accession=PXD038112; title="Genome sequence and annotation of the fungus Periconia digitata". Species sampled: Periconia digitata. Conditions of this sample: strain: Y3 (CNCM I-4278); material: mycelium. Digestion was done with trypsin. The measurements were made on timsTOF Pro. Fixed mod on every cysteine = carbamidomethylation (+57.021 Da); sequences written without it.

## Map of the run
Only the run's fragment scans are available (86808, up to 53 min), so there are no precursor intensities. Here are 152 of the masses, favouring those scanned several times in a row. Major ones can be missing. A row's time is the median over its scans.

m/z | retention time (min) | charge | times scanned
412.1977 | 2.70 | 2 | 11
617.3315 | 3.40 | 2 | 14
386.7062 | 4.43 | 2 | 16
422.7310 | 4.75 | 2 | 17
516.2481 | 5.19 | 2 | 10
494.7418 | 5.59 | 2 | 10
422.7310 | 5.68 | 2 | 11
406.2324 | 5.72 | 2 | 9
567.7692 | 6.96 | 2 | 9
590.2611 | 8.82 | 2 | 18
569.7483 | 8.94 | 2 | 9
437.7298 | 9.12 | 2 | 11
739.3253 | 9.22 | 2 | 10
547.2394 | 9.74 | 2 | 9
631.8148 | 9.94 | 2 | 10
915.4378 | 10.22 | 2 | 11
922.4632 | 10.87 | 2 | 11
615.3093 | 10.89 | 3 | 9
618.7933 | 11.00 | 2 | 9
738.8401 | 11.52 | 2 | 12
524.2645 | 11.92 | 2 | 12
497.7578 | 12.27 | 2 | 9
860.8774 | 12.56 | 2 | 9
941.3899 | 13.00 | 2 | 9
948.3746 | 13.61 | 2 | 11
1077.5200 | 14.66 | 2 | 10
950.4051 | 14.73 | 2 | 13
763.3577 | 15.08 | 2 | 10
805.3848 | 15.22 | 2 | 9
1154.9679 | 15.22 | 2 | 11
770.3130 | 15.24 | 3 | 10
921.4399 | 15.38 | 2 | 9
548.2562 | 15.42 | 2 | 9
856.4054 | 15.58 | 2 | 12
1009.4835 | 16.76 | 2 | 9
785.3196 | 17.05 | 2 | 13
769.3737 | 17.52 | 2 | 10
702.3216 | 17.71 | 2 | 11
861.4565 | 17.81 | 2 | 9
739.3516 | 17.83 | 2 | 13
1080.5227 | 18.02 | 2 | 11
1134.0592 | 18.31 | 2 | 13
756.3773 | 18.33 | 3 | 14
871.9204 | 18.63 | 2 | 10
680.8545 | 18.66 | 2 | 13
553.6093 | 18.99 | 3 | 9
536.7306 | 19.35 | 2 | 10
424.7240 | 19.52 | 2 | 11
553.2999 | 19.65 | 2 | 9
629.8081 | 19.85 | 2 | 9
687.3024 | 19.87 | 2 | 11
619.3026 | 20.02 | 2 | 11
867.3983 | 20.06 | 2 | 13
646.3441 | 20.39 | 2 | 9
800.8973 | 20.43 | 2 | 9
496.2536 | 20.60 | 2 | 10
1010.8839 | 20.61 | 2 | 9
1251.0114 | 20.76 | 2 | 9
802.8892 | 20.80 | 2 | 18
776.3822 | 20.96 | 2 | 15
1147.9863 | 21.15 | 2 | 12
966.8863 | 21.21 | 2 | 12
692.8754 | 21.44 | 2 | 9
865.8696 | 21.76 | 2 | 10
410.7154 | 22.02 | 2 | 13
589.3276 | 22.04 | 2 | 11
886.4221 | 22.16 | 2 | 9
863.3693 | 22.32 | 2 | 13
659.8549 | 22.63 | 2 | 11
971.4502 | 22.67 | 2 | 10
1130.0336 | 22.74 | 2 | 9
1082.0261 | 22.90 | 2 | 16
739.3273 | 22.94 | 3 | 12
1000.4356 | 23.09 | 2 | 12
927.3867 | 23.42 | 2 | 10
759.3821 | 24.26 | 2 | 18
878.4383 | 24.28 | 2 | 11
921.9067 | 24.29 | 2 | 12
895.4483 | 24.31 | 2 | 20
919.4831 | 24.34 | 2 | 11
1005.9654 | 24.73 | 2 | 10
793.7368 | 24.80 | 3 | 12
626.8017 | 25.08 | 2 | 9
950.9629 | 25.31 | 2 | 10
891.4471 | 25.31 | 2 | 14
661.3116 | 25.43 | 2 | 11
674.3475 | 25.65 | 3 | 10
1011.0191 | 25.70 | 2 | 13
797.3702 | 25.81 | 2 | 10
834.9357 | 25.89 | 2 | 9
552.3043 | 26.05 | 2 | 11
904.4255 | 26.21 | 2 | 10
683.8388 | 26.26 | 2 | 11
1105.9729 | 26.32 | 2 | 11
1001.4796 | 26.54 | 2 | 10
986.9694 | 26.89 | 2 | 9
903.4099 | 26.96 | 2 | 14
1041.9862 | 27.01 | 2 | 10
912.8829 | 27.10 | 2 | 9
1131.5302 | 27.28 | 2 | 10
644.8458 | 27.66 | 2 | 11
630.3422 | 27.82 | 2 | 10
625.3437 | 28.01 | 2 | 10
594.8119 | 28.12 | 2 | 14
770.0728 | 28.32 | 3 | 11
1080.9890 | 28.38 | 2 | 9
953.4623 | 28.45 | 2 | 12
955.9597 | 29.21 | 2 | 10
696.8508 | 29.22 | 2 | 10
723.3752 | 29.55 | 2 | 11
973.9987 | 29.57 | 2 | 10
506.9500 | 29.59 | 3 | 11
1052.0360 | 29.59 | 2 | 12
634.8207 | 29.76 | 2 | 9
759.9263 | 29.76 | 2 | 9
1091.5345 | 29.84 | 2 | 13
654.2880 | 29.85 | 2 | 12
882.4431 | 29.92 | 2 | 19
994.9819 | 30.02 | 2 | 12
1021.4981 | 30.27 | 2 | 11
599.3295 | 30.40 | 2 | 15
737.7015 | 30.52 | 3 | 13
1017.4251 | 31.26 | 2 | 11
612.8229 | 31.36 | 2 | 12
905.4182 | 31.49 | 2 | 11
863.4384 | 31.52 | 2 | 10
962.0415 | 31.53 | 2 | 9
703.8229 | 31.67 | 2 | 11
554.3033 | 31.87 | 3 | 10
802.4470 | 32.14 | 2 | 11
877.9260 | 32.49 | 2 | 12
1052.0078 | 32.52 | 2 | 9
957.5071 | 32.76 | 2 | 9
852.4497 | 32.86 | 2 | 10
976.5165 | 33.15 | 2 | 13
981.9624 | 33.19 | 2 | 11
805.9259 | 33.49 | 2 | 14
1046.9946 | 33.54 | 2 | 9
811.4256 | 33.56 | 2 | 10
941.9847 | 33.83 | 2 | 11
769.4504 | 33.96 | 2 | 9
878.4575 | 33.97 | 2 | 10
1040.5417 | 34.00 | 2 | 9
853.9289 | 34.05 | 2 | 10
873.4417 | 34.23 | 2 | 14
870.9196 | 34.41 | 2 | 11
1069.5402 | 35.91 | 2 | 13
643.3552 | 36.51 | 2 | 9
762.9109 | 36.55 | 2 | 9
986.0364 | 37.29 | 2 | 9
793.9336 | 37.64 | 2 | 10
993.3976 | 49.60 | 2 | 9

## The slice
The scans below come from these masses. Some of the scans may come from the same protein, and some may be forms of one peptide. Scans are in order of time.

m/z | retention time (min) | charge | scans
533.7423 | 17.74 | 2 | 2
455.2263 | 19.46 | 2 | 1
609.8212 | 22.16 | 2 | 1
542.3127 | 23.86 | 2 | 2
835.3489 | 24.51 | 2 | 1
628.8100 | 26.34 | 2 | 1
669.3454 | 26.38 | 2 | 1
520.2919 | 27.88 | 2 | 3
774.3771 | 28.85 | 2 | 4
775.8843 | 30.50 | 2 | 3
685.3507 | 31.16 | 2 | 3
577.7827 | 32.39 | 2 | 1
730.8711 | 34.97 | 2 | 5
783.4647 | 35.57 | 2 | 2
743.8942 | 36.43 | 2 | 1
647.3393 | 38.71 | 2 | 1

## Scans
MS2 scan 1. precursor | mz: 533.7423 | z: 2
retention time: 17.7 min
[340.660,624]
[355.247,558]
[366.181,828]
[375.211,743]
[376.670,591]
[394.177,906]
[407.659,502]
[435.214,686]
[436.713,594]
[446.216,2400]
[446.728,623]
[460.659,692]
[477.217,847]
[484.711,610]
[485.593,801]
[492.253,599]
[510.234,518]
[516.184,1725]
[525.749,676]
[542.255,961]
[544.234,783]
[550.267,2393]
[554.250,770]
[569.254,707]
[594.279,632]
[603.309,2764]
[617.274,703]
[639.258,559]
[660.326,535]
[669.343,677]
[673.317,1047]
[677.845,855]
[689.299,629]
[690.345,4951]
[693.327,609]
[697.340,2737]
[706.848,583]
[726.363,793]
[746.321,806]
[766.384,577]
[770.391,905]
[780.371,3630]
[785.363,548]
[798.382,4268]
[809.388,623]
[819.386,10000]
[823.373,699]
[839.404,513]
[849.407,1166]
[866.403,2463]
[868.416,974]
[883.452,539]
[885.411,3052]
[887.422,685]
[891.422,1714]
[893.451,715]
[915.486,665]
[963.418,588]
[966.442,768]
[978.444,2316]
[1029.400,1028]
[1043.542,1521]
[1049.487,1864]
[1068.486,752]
Fragment annotation:
673.317 y6
394.177 b5
550.267 b7 +GV
697.340 b8 +F
798.382 b9 +T
885.411 b10 +S
780.371 b9-H2O
669.343 a8
770.391 a9
Sequence: GAGAHGVFTSY
Confidence in the match: confident, 98%
Not ruled out: none in contention
From: Catalase (PDIGIT_LOCUS8068, A0A9W4UIM9)

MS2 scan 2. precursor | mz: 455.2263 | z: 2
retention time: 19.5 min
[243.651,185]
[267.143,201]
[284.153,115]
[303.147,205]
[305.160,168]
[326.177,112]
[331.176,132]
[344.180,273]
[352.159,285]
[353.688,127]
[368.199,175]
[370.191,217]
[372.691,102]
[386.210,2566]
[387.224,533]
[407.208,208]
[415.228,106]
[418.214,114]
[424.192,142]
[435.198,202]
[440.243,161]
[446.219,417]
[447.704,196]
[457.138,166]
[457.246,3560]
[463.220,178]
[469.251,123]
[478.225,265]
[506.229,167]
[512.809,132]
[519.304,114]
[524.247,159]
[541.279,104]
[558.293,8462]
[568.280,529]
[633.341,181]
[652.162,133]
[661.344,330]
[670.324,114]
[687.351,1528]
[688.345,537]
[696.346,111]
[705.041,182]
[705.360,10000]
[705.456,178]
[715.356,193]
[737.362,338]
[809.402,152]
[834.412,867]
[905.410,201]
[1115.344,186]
Fragment annotation:
386.210 y3 +PNR
457.246 y4 +A
558.293 y5 +T
705.360 y6 +F
352.159 b3 +GFF
524.247 b5 +TA
368.199 y3-H2O
687.351 y6-H2O
344.180 y6-H2O²⁺
834.412 y7-H2O
435.198 b4-H2O
506.229 b5-H2O
446.219 p-H2O²⁺
Sequence: GFFTAPNR
Confidence in the match: confident, 99%
Not ruled out: none in contention
From: Catalase (PDIGIT_LOCUS8068, A0A9W4UIM9)

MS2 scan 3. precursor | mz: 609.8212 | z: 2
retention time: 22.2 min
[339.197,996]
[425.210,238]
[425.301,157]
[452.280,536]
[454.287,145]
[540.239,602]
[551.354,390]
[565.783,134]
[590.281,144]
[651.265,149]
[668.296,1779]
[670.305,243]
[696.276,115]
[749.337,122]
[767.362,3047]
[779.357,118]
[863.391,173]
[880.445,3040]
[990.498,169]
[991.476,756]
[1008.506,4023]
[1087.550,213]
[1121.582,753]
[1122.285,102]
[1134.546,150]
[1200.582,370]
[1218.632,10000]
Fragment annotation:
425.210 y3 +SYR
540.239 y4 +D
668.296 y5 +Q
767.362 y6 +V
880.445 y7 +I
1008.506 y8 +Q
1121.582 y9 +L
339.197 b3 +PLQ
452.280 b4 +I
551.354 b5 +V
651.265 y5-NH3
749.337 y6-H2O
990.498 y8-H2O
991.476 y8-NH3
1218.632 p
Sequence: PLQIVQDSYR
Confidence in the match: confident, 99%
Not ruled out: none in contention
From: Catalase (PDIGIT_LOCUS8068, A0A9W4UIM9)

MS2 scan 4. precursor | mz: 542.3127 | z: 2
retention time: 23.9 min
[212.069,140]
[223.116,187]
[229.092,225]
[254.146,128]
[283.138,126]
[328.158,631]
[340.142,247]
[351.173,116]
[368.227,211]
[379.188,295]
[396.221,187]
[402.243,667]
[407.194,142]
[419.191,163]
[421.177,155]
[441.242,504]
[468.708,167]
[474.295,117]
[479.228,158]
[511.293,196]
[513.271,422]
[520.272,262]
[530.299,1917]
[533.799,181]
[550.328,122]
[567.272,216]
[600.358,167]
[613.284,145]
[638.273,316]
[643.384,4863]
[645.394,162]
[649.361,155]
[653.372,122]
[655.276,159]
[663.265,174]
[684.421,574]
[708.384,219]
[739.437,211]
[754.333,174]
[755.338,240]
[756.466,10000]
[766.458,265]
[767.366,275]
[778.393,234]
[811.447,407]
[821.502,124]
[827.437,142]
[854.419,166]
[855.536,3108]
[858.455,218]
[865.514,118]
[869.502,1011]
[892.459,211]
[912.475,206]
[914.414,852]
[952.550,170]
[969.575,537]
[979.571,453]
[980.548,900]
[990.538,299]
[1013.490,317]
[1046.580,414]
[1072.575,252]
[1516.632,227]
Fragment annotation:
402.243 y3 +LNR
530.299 y4 +Q
643.384 y5 +I
756.466 y6 +L
855.536 y7 +V
969.575 y8 +N
229.092 b2 +NN
328.158 b3 +V
441.242 b4 +L
513.271 y4-NH3
739.437 y6-NH3
952.550 y8-NH3
533.799 p-NH3²⁺
Sequence: NNVLIQLNR
Confidence in the match: confident, 99%
Not ruled out: none in contention
From: Catalase (PDIGIT_LOCUS8068, A0A9W4UIM9)

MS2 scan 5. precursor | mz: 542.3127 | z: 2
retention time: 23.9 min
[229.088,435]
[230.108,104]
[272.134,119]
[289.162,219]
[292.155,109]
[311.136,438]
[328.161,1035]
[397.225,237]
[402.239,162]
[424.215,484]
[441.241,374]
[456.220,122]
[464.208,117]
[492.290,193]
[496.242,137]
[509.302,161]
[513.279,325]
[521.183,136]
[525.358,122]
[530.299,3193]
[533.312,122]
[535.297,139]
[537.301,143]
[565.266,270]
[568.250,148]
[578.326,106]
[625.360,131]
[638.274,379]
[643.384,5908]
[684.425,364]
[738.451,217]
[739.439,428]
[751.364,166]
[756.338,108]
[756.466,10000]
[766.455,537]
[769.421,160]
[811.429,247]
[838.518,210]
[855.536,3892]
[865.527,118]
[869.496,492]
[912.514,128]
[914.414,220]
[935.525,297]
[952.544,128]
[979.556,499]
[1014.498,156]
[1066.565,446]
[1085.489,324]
The same precursor as scan 4 and at about the same time. Recurring here: scan 4's b2, b3, b4, y3, y4, y5, y6 and y7.
Fragment annotation:
289.162 y2 +NR
402.239 y3 +L
530.299 y4 +Q
643.384 y5 +I
756.466 y6 +L
855.536 y7 +V
229.088 b2 +NN
328.161 b3 +V
441.241 b4 +L
272.134 y2-NH3
513.279 y4-NH3
739.439 y6-NH3
838.518 y7-NH3
952.544 y8-NH3
311.136 b3-NH3
424.215 b4-NH3
537.301 b5-NH3
533.312 p-H2O²⁺
Sequence: NNVLIQLNR
Confidence in the match: confident, 99%
Not ruled out: none in contention
From: Catalase (PDIGIT_LOCUS8068, A0A9W4UIM9)

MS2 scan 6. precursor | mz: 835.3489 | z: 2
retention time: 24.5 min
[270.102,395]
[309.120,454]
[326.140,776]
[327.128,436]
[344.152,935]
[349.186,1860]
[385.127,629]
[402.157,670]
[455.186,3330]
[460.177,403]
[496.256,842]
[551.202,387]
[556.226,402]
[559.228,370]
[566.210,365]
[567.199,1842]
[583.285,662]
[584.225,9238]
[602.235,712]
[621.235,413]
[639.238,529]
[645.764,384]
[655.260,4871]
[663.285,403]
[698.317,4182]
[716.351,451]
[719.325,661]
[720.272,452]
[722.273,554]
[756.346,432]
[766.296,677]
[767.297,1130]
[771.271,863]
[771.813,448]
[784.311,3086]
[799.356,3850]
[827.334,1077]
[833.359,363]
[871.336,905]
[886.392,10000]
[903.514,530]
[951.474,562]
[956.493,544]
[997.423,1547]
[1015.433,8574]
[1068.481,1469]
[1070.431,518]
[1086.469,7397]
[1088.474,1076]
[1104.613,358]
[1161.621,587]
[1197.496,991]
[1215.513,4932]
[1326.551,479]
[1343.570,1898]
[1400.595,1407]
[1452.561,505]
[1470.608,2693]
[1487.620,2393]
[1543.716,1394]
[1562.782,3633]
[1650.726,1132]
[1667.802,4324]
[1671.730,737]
Fragment annotation:
349.186 y3 +MAK
496.256 y4 +F
583.285 y5 +S
698.317 y6 +D
799.356 y7 +T
886.392 y8 +S
1015.433 y9 +E
1086.469 y10 +A
1215.513 y11 +E
1343.570 y12 +Q
1400.595 y13 +G
1487.620 y14 +S
327.128 b4
455.186 b5 +Q
584.225 b6 +E
655.260 b7 +A
784.311 b8 +E
871.336 b9 +S
1452.561 b14
997.423 y9-H2O
1197.496 y11-H2O
1326.551 y12-NH3
663.285 y12-H2O²⁺
1470.608 y14-NH3
309.120 b4-H2O
566.210 b6-H2O
567.199 b6-NH3
766.296 b8-H2O
344.152 ASGQ internal
402.157 SGQE internal
Sequence: (pyro)-QASGQEAESTDSFMAK
Confidence in the match: confident, 99%
Not ruled out: none in contention
From: Catalase (PDIGIT_LOCUS8068, A0A9W4UIM9)

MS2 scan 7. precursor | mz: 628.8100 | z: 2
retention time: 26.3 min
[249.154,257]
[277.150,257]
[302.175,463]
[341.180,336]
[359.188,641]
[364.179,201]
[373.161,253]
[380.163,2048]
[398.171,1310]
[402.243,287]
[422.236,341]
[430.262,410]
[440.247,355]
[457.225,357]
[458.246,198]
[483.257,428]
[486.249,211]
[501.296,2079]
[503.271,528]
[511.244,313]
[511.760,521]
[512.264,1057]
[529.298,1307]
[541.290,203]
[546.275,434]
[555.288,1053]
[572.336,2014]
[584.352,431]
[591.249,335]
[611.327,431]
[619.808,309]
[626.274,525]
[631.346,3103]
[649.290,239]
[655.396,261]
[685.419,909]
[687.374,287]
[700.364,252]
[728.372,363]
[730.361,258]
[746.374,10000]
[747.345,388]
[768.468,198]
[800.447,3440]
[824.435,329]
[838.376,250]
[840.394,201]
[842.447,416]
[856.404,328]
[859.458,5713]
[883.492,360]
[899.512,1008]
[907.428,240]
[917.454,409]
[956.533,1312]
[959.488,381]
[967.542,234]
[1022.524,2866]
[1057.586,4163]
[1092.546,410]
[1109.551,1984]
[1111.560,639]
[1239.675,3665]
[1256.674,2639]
Fragment annotation:
402.243 y3 +INR
631.346 y5 +TQ
746.374 y6 +D
859.458 y7 +L
1022.524 y8 +Y
511.760 y8²⁺
1109.551 y9 +S
555.288 y9²⁺
398.171 b3 +FSY
511.244 b4 +L
626.274 b5 +D
728.372 y6-H2O
842.447 y7-NH3
1092.546 y9-NH3
546.275 y9-H2O²⁺
380.163 b3-H2O
483.257 a4
619.808 p-H2O²⁺
Sequence: FSYLDTQINR
Confidence in the match: confident, 99%
Not ruled out: none in contention
From: Catalase (PDIGIT_LOCUS8068, A0A9W4UIM9)

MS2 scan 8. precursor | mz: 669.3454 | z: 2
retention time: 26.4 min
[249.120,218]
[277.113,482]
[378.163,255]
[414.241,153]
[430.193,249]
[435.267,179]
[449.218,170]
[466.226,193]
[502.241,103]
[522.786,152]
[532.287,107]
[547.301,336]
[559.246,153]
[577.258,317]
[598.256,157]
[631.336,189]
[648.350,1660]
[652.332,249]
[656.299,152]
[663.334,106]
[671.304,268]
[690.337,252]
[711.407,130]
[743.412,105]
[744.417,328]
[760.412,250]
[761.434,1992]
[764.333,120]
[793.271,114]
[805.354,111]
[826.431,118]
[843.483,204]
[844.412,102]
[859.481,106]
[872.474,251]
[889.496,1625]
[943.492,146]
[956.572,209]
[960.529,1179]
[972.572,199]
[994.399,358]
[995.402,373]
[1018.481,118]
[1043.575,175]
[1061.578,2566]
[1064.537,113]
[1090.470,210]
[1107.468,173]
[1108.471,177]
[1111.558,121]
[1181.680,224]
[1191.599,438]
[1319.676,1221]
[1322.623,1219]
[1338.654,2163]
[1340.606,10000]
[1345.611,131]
Fragment annotation:
547.301 y5
648.350 y6 +T
761.434 y7 +L
889.496 y8 +Q
960.529 y9 +A
1061.578 y10 +T
277.113 b2 +FE
378.163 b3 +T
577.258 b5 +AQ
690.337 b6 +L
743.412 y7-H2O
744.417 y7-NH3
872.474 y8-NH3
943.492 y9-NH3
1043.575 y10-H2O
522.786 y10-NH3²⁺
559.246 b5-H2O
249.120 a2
430.193 ETAQ internal
Sequence: FETAQLTSDVVK
Confidence in the match: confident, 99%
Not ruled out: none in contention
From: Catalase (PDIGIT_LOCUS8068, A0A9W4UIM9)

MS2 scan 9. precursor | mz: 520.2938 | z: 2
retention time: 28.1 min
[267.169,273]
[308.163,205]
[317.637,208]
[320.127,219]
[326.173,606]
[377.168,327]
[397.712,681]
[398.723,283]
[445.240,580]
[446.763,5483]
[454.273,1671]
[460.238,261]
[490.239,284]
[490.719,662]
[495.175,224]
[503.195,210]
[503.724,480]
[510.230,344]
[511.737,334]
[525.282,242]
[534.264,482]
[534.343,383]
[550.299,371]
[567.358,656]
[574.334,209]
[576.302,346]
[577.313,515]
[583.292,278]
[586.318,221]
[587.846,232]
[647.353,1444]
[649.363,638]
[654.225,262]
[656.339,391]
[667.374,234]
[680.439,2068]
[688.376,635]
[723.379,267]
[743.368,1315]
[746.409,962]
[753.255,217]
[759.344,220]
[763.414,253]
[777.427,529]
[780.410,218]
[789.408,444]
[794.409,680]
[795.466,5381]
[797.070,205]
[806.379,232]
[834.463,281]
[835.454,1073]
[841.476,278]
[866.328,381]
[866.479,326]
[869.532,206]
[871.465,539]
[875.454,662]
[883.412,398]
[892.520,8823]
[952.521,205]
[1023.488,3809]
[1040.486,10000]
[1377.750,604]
Fragment annotation:
454.273 y4
567.358 y5 +I
680.439 y6 +L
795.466 y7 +D
892.520 y8 +P
446.763 y8²⁺
586.318 b5
723.379 b6 +H
794.409 b7 +A
397.712 b7²⁺
Sequence: FPDLIHAVK
Confidence in the match: confident, 99%
Not ruled out: none in contention
From: Catalase (PDIGIT_LOCUS8068, A0A9W4UIM9)

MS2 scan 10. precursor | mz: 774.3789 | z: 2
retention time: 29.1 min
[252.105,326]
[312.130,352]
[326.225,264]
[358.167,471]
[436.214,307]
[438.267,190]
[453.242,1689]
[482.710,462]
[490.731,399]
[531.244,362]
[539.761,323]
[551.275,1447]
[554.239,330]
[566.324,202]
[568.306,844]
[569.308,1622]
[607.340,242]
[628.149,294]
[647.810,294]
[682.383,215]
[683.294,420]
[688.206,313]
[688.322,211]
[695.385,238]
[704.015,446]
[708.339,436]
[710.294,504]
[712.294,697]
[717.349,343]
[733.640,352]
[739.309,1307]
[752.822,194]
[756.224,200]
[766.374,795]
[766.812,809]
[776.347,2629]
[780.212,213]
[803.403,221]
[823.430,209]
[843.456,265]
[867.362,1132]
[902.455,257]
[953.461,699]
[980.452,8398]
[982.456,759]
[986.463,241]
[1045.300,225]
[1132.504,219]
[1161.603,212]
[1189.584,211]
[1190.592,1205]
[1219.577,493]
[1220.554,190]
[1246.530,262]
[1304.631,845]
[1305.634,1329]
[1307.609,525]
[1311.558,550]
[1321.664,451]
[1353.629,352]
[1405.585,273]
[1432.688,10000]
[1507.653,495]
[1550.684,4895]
Fragment annotation:
358.167 y3 +NQP
568.306 y5 +PI
252.105 b3 +HGG
739.309 b7
867.362 b8 +Q
980.452 b9 +L
490.731 b9²⁺
1190.592 b11 +PI
1304.631 b12 +N
1432.688 b13 +Q
453.242 y4-H2O
551.275 y5-NH3
708.339 b13-NH3²⁺
438.267 LPIN internal
1305.634 b12 isotope
Sequence: HGGPNFEQLPINQP
Confidence in the match: confident, 99%
Not ruled out: none in contention
From: Catalase (PDIGIT_LOCUS8068, A0A9W4UIM9)

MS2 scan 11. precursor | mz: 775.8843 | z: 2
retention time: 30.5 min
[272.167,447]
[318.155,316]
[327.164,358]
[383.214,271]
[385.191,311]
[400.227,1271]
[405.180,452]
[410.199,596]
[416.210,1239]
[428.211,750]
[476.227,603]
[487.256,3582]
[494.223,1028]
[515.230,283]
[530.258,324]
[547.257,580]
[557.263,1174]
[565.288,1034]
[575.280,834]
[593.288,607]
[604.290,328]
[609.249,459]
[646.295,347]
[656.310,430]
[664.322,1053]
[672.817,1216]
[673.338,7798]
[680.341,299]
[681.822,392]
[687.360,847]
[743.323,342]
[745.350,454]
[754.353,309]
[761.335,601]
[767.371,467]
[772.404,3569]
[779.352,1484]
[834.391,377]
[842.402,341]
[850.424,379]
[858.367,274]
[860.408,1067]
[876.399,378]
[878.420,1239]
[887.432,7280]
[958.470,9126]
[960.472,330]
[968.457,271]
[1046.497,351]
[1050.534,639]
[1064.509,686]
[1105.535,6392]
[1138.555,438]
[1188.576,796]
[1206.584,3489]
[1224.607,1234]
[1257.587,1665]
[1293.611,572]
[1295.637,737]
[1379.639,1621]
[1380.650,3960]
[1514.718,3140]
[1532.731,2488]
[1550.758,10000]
Fragment annotation:
272.167 y2 +PR
400.227 y3 +Q
487.256 y4 +S
673.338 y5 +W
772.404 y6 +V
887.432 y7 +D
958.470 y8 +A
1105.535 y9 +F
1206.584 y10 +T
1293.611 y11 +S
1380.650 y12 +S
593.288 b6
664.322 b7 +A
779.352 b8 +D
878.420 b9 +V
1064.509 b10 +W
656.310 y5-NH3
1188.576 y10-H2O
681.822 y12-H2O²⁺
327.164 b4-H2O
428.211 b5-H2O
575.280 b6-H2O
761.335 b8-H2O
860.408 b9-H2O
1046.497 b10-H2O
850.424 a9
767.371 p-NH3²⁺
1550.758 p
Sequence: AVSSTFADVWSQPR
Confidence in the match: confident, 99%
Not ruled out: none in contention
From: Catalase (PDIGIT_LOCUS8068, A0A9W4UIM9)

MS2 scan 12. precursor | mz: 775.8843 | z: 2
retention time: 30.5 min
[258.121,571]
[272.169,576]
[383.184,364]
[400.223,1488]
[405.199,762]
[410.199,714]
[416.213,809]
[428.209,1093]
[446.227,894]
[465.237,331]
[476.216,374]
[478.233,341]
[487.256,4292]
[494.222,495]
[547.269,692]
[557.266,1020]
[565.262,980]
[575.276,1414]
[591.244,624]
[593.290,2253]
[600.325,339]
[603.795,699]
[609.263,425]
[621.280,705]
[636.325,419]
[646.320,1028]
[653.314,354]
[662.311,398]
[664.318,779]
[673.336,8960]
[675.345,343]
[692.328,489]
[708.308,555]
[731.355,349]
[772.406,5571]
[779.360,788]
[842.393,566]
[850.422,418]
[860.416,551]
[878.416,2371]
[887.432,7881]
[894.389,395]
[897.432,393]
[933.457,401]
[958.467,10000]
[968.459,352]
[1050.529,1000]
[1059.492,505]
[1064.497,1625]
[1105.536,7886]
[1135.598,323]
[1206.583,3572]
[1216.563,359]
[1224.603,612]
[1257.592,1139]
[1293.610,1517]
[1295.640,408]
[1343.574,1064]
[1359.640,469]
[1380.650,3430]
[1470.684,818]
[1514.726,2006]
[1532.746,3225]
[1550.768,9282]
The same precursor as scan 11 and at about the same time. Recurring here: that scan's y5, y6, y7, y8, y9, y10, y11 and y12.
Fragment annotation:
272.169 y2 +PR
400.223 y3 +Q
487.256 y4 +S
673.336 y5 +W
772.406 y6 +V
887.432 y7 +D
958.467 y8 +A
1105.536 y9 +F
1206.583 y10 +T
603.795 y10²⁺
1293.610 y11 +S
1380.650 y12 +S
446.227 b5
593.290 b6 +F
664.318 b7 +A
779.360 b8 +D
878.416 b9 +V
1064.497 b10 +W
731.355 y13-H2O²⁺
428.209 b5-H2O
575.276 b6-H2O
646.320 b7-H2O
860.416 b9-H2O
850.422 a9
Sequence: AVSSTFADVWSQPR
Confidence in the match: confident, 99%
Not ruled out: none in contention
From: Catalase (PDIGIT_LOCUS8068, A0A9W4UIM9)

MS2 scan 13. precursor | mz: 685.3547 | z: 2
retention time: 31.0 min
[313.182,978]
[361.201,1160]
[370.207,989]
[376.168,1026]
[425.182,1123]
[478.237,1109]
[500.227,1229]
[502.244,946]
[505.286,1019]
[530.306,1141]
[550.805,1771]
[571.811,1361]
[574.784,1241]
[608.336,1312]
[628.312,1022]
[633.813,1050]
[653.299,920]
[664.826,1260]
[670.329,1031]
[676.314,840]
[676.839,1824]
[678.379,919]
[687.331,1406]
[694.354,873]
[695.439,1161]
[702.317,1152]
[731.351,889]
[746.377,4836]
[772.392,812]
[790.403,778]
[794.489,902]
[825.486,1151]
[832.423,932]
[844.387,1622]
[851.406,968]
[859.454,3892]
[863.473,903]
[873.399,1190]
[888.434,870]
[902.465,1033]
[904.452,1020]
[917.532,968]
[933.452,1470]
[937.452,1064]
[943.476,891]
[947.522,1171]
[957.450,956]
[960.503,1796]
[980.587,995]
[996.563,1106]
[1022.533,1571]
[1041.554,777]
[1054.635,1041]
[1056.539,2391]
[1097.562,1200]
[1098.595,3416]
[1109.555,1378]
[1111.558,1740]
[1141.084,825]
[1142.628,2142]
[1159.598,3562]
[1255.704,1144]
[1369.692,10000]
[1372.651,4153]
Against scan 7, this peptide measures about 113.09 Da heavier. Shared peaks include that scan's y6, y7, y8 and y9.
Fragment annotation:
530.306 y4
746.377 y6 +DT
859.454 y7 +L
1022.533 y8 +Y
1109.555 y9 +S
676.839 p-NH3²⁺
Sequence: LFSYLDTQINR
Confidence in the match: confident, 99%
Not ruled out: none in contention
From: Catalase (PDIGIT_LOCUS8068, A0A9W4UIM9)

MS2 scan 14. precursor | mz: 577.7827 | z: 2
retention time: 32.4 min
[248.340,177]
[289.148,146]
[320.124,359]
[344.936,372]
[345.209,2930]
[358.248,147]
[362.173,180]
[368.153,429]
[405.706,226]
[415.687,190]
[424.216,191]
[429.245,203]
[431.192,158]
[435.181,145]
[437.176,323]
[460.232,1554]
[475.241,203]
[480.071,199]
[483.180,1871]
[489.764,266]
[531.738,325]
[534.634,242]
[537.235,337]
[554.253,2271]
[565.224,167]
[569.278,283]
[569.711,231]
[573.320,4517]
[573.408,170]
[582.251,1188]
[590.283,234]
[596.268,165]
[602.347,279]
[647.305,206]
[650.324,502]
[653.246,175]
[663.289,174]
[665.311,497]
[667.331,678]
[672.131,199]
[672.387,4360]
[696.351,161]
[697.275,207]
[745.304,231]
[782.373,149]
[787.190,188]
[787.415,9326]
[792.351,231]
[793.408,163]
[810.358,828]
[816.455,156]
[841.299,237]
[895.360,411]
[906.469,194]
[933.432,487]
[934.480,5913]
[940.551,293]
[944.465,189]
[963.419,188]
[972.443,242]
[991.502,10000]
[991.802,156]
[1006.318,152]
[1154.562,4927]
Fragment annotation:
345.209 y3 +PTK
460.232 y4 +D
573.320 y5 +L
672.387 y6 +V
787.415 y7 +D
934.480 y8 +F
991.502 y9 +G
368.153 b3 +YGF
483.180 b4 +D
582.251 b5 +V
810.358 b7 +LD
792.351 b7-H2O
554.253 a5
569.278 p-NH3²⁺
1154.562 p
320.124 GFD internal
Sequence: YGFDVLDPTK
Confidence in the match: confident, 99%
Not ruled out: none in contention
From: Catalase (PDIGIT_LOCUS8068, A0A9W4UIM9)

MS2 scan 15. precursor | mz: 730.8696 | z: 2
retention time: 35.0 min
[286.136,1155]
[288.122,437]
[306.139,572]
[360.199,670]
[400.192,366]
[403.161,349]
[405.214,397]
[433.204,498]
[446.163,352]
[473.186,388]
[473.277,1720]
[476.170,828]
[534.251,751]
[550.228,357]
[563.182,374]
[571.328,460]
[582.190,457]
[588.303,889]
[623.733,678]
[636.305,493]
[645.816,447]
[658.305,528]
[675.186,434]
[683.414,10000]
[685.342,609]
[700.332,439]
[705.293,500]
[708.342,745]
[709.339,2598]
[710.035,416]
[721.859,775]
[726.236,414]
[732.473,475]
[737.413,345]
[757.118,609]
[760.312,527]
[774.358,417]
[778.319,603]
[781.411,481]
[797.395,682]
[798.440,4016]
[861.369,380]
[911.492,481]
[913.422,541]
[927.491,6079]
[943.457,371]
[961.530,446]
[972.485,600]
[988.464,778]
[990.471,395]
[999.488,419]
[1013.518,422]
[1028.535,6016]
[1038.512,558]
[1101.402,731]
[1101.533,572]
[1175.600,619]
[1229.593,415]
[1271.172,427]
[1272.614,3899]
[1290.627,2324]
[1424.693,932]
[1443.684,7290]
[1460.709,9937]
Fragment annotation:
360.199 y3 +QGR
473.277 y4 +L
683.414 y6 +PL
798.440 y7 +D
927.491 y8 +E
1028.535 y9 +T
1175.600 y10 +F
588.303 y10²⁺
1290.627 y11 +D
645.816 y11²⁺
286.136 b3 +GID
433.204 b4 +F
534.251 b5 +T
778.319 b7 +ED
988.464 b9 +PL
1101.533 b10 +L
1229.593 b11 +Q
781.411 y7-NH3
1272.614 y11-H2O
760.312 b7-H2O
721.859 p-H2O²⁺
Sequence: GIDFTEDPLLQGR
Confidence in the match: confident, 99%
Not ruled out: none in contention
From: Catalase (PDIGIT_LOCUS8068, A0A9W4UIM9)

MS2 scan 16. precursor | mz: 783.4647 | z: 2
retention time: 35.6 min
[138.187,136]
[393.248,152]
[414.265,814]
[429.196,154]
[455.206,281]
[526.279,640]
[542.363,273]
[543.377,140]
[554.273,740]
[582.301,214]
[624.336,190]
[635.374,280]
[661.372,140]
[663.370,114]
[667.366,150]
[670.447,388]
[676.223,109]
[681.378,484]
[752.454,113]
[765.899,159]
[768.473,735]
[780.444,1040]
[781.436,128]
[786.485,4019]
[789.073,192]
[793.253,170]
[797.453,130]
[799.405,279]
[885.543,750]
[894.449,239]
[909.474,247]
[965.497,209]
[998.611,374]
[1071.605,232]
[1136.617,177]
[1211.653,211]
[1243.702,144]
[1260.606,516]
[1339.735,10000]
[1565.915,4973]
Fragment annotation:
414.265 y4
542.363 y5 +K
786.485 y7 +PF
885.543 y8 +V
1339.735 y12
681.378 b6
780.444 b7 +V
661.372 y12-H2O²⁺
663.370 b6-H2O
752.454 a7
1565.915 p
Sequence: IIPEDLVPFKPLGK
Confidence in the match: fairly confident, 90%
Not ruled out: none in contention
From: Catalase (PDIGIT_LOCUS8068, A0A9W4UIM9)

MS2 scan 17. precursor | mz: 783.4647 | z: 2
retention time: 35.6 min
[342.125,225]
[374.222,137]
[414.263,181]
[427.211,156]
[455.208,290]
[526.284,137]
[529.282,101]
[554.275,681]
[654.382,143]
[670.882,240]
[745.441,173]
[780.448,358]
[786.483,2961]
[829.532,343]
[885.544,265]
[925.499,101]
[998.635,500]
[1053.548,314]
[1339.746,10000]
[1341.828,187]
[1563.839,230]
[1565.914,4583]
Same precursor as scan 16 and at about the same time. The peaks in common include that scan's b7, y4, y7, y8 and y12.
Fragment annotation:
414.263 y4
786.483 y7 +PFK
885.544 y8 +V
998.635 y9 +L
1339.746 y12 +PED
780.448 b7
1565.914 p
342.125 PED internal
455.208 IPED internal
554.275 PEDLV internal
Sequence: IIPEDLVPFKPLGK
Confidence in the match: fairly confident, 90%
Not ruled out: none in contention
From: Catalase (PDIGIT_LOCUS8068, A0A9W4UIM9)

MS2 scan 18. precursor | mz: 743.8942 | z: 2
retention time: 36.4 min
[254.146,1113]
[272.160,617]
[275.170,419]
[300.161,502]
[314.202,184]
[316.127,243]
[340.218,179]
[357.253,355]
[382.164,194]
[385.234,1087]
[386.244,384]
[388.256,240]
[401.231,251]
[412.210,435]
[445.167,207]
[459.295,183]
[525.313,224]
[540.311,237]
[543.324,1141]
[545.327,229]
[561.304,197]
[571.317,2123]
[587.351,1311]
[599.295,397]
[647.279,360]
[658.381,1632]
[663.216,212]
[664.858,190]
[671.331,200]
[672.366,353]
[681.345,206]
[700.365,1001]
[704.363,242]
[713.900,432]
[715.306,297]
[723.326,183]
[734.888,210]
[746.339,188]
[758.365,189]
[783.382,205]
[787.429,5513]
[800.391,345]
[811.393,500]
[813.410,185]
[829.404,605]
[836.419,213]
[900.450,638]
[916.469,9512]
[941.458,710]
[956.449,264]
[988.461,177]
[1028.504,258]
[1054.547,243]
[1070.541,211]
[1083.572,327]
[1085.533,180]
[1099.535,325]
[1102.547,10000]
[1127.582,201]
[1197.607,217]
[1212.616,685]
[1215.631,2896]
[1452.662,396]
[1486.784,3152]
Fragment annotation:
275.170 y3 +AGK
388.256 y4 +I
459.295 y5 +A
587.351 y6 +Q
658.381 y7 +A
787.429 y8 +E
916.469 y9 +E
1102.547 y10 +W
1215.631 y11 +L
664.858 y12²⁺ +L
272.160 b3 +ASL
571.317 b5 +LW
700.365 b6 +E
829.404 b7 +E
900.450 b8 +A
1028.504 b9 +Q
1099.535 b10 +A
1212.616 b11 +I
1085.533 y10-NH3
1197.607 y11-H2O
254.146 b3-H2O
811.393 b7-H2O
543.324 a5
672.366 a6
734.888 p-H2O²⁺
1486.784 p
316.127 WE internal
445.167 WEE internal
Sequence: ASLLWEEAQAIAGK
Confidence in the match: confident, 99%
Not ruled out: none in contention
From: Catalase (PDIGIT_LOCUS8068, A0A9W4UIM9)

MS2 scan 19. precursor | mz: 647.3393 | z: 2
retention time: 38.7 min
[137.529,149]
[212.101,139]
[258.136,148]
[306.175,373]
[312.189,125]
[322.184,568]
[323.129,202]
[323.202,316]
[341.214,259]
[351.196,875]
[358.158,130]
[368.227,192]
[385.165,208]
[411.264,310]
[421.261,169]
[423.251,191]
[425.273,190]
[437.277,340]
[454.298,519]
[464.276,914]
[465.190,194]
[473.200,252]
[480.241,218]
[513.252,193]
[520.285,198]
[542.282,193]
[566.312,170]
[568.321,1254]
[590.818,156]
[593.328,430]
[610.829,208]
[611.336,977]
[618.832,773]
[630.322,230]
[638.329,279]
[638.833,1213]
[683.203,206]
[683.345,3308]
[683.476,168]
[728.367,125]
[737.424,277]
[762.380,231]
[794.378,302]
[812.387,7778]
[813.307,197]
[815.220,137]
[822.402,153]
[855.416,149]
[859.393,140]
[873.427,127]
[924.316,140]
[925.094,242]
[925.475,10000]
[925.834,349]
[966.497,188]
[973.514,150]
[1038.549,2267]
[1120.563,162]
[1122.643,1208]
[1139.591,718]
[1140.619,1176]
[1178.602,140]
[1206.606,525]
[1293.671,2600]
Fragment annotation:
322.184 y2 +FR
568.321 y4 +FV
683.345 y5 +D
812.387 y6 +E
925.475 y7 +L
1038.549 y8 +L
1139.591 y9 +T
618.832 y10²⁺ +P
611.336 b6
873.427 b8 +DF
794.378 y6-H2O
351.196 b4-H2O
464.276 b5-H2O
593.328 b6-H2O
855.416 b8-H2O
638.329 p-H2O²⁺
638.833 p-NH3²⁺
1293.671 p
312.189 PTL internal
358.158 LED internal
425.273 PTLL internal
Sequence: GPTLLEDFVFR
Confidence in the match: confident, 99%
Not ruled out: none in contention
From: Catalase (PDIGIT_LOCUS8068, A0A9W4UIM9)

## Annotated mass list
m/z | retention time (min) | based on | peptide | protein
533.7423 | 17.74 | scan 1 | GAGAHGVFTSY | Catalase (A0A9W4UIM9)
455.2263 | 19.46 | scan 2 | GFFTAPNR | Catalase (A0A9W4UIM9)
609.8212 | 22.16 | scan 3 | PLQIVQDSYR | Catalase (A0A9W4UIM9)
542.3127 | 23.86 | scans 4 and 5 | NNVLIQLNR | Catalase (A0A9W4UIM9)
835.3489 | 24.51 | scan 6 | (pyro)-QASGQEAESTDSFMAK | Catalase (A0A9W4UIM9)
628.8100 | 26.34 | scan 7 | FSYLDTQINR | Catalase (A0A9W4UIM9)
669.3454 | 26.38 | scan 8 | FETAQLTSDVVK | Catalase (A0A9W4UIM9)
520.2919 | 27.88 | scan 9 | FPDLIHAVK | Catalase (A0A9W4UIM9)
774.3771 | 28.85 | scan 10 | HGGPNFEQLPINQP | Catalase (A0A9W4UIM9)
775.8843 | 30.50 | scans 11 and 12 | AVSSTFADVWSQPR | Catalase (A0A9W4UIM9)
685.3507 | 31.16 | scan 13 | LFSYLDTQINR | Catalase (A0A9W4UIM9)
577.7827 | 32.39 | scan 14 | YGFDVLDPTK | Catalase (A0A9W4UIM9)
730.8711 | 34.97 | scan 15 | GIDFTEDPLLQGR | Catalase (A0A9W4UIM9)
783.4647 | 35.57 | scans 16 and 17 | IIPEDLVPFKPLGK | Catalase (A0A9W4UIM9)
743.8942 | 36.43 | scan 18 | ASLLWEEAQAIAGK | Catalase (A0A9W4UIM9)
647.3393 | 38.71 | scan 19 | GPTLLEDFVFR | Catalase (A0A9W4UIM9)

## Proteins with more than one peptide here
- Scans 1, 2, 3, 4, 5, 6, 7, 8, 9, 10, 11, 12, 13, 14, 15, 16, 17, 18 and 19: 16 peptides of Catalase (PDIGIT_LOCUS8068, A0A9W4UIM9). These scans cover residues 39-54, 84-94, 114-124, 197-205, 283-296, 332-355, 382-419, 463-470, 479-492, 512-532 and 675-684 of its 741 residues.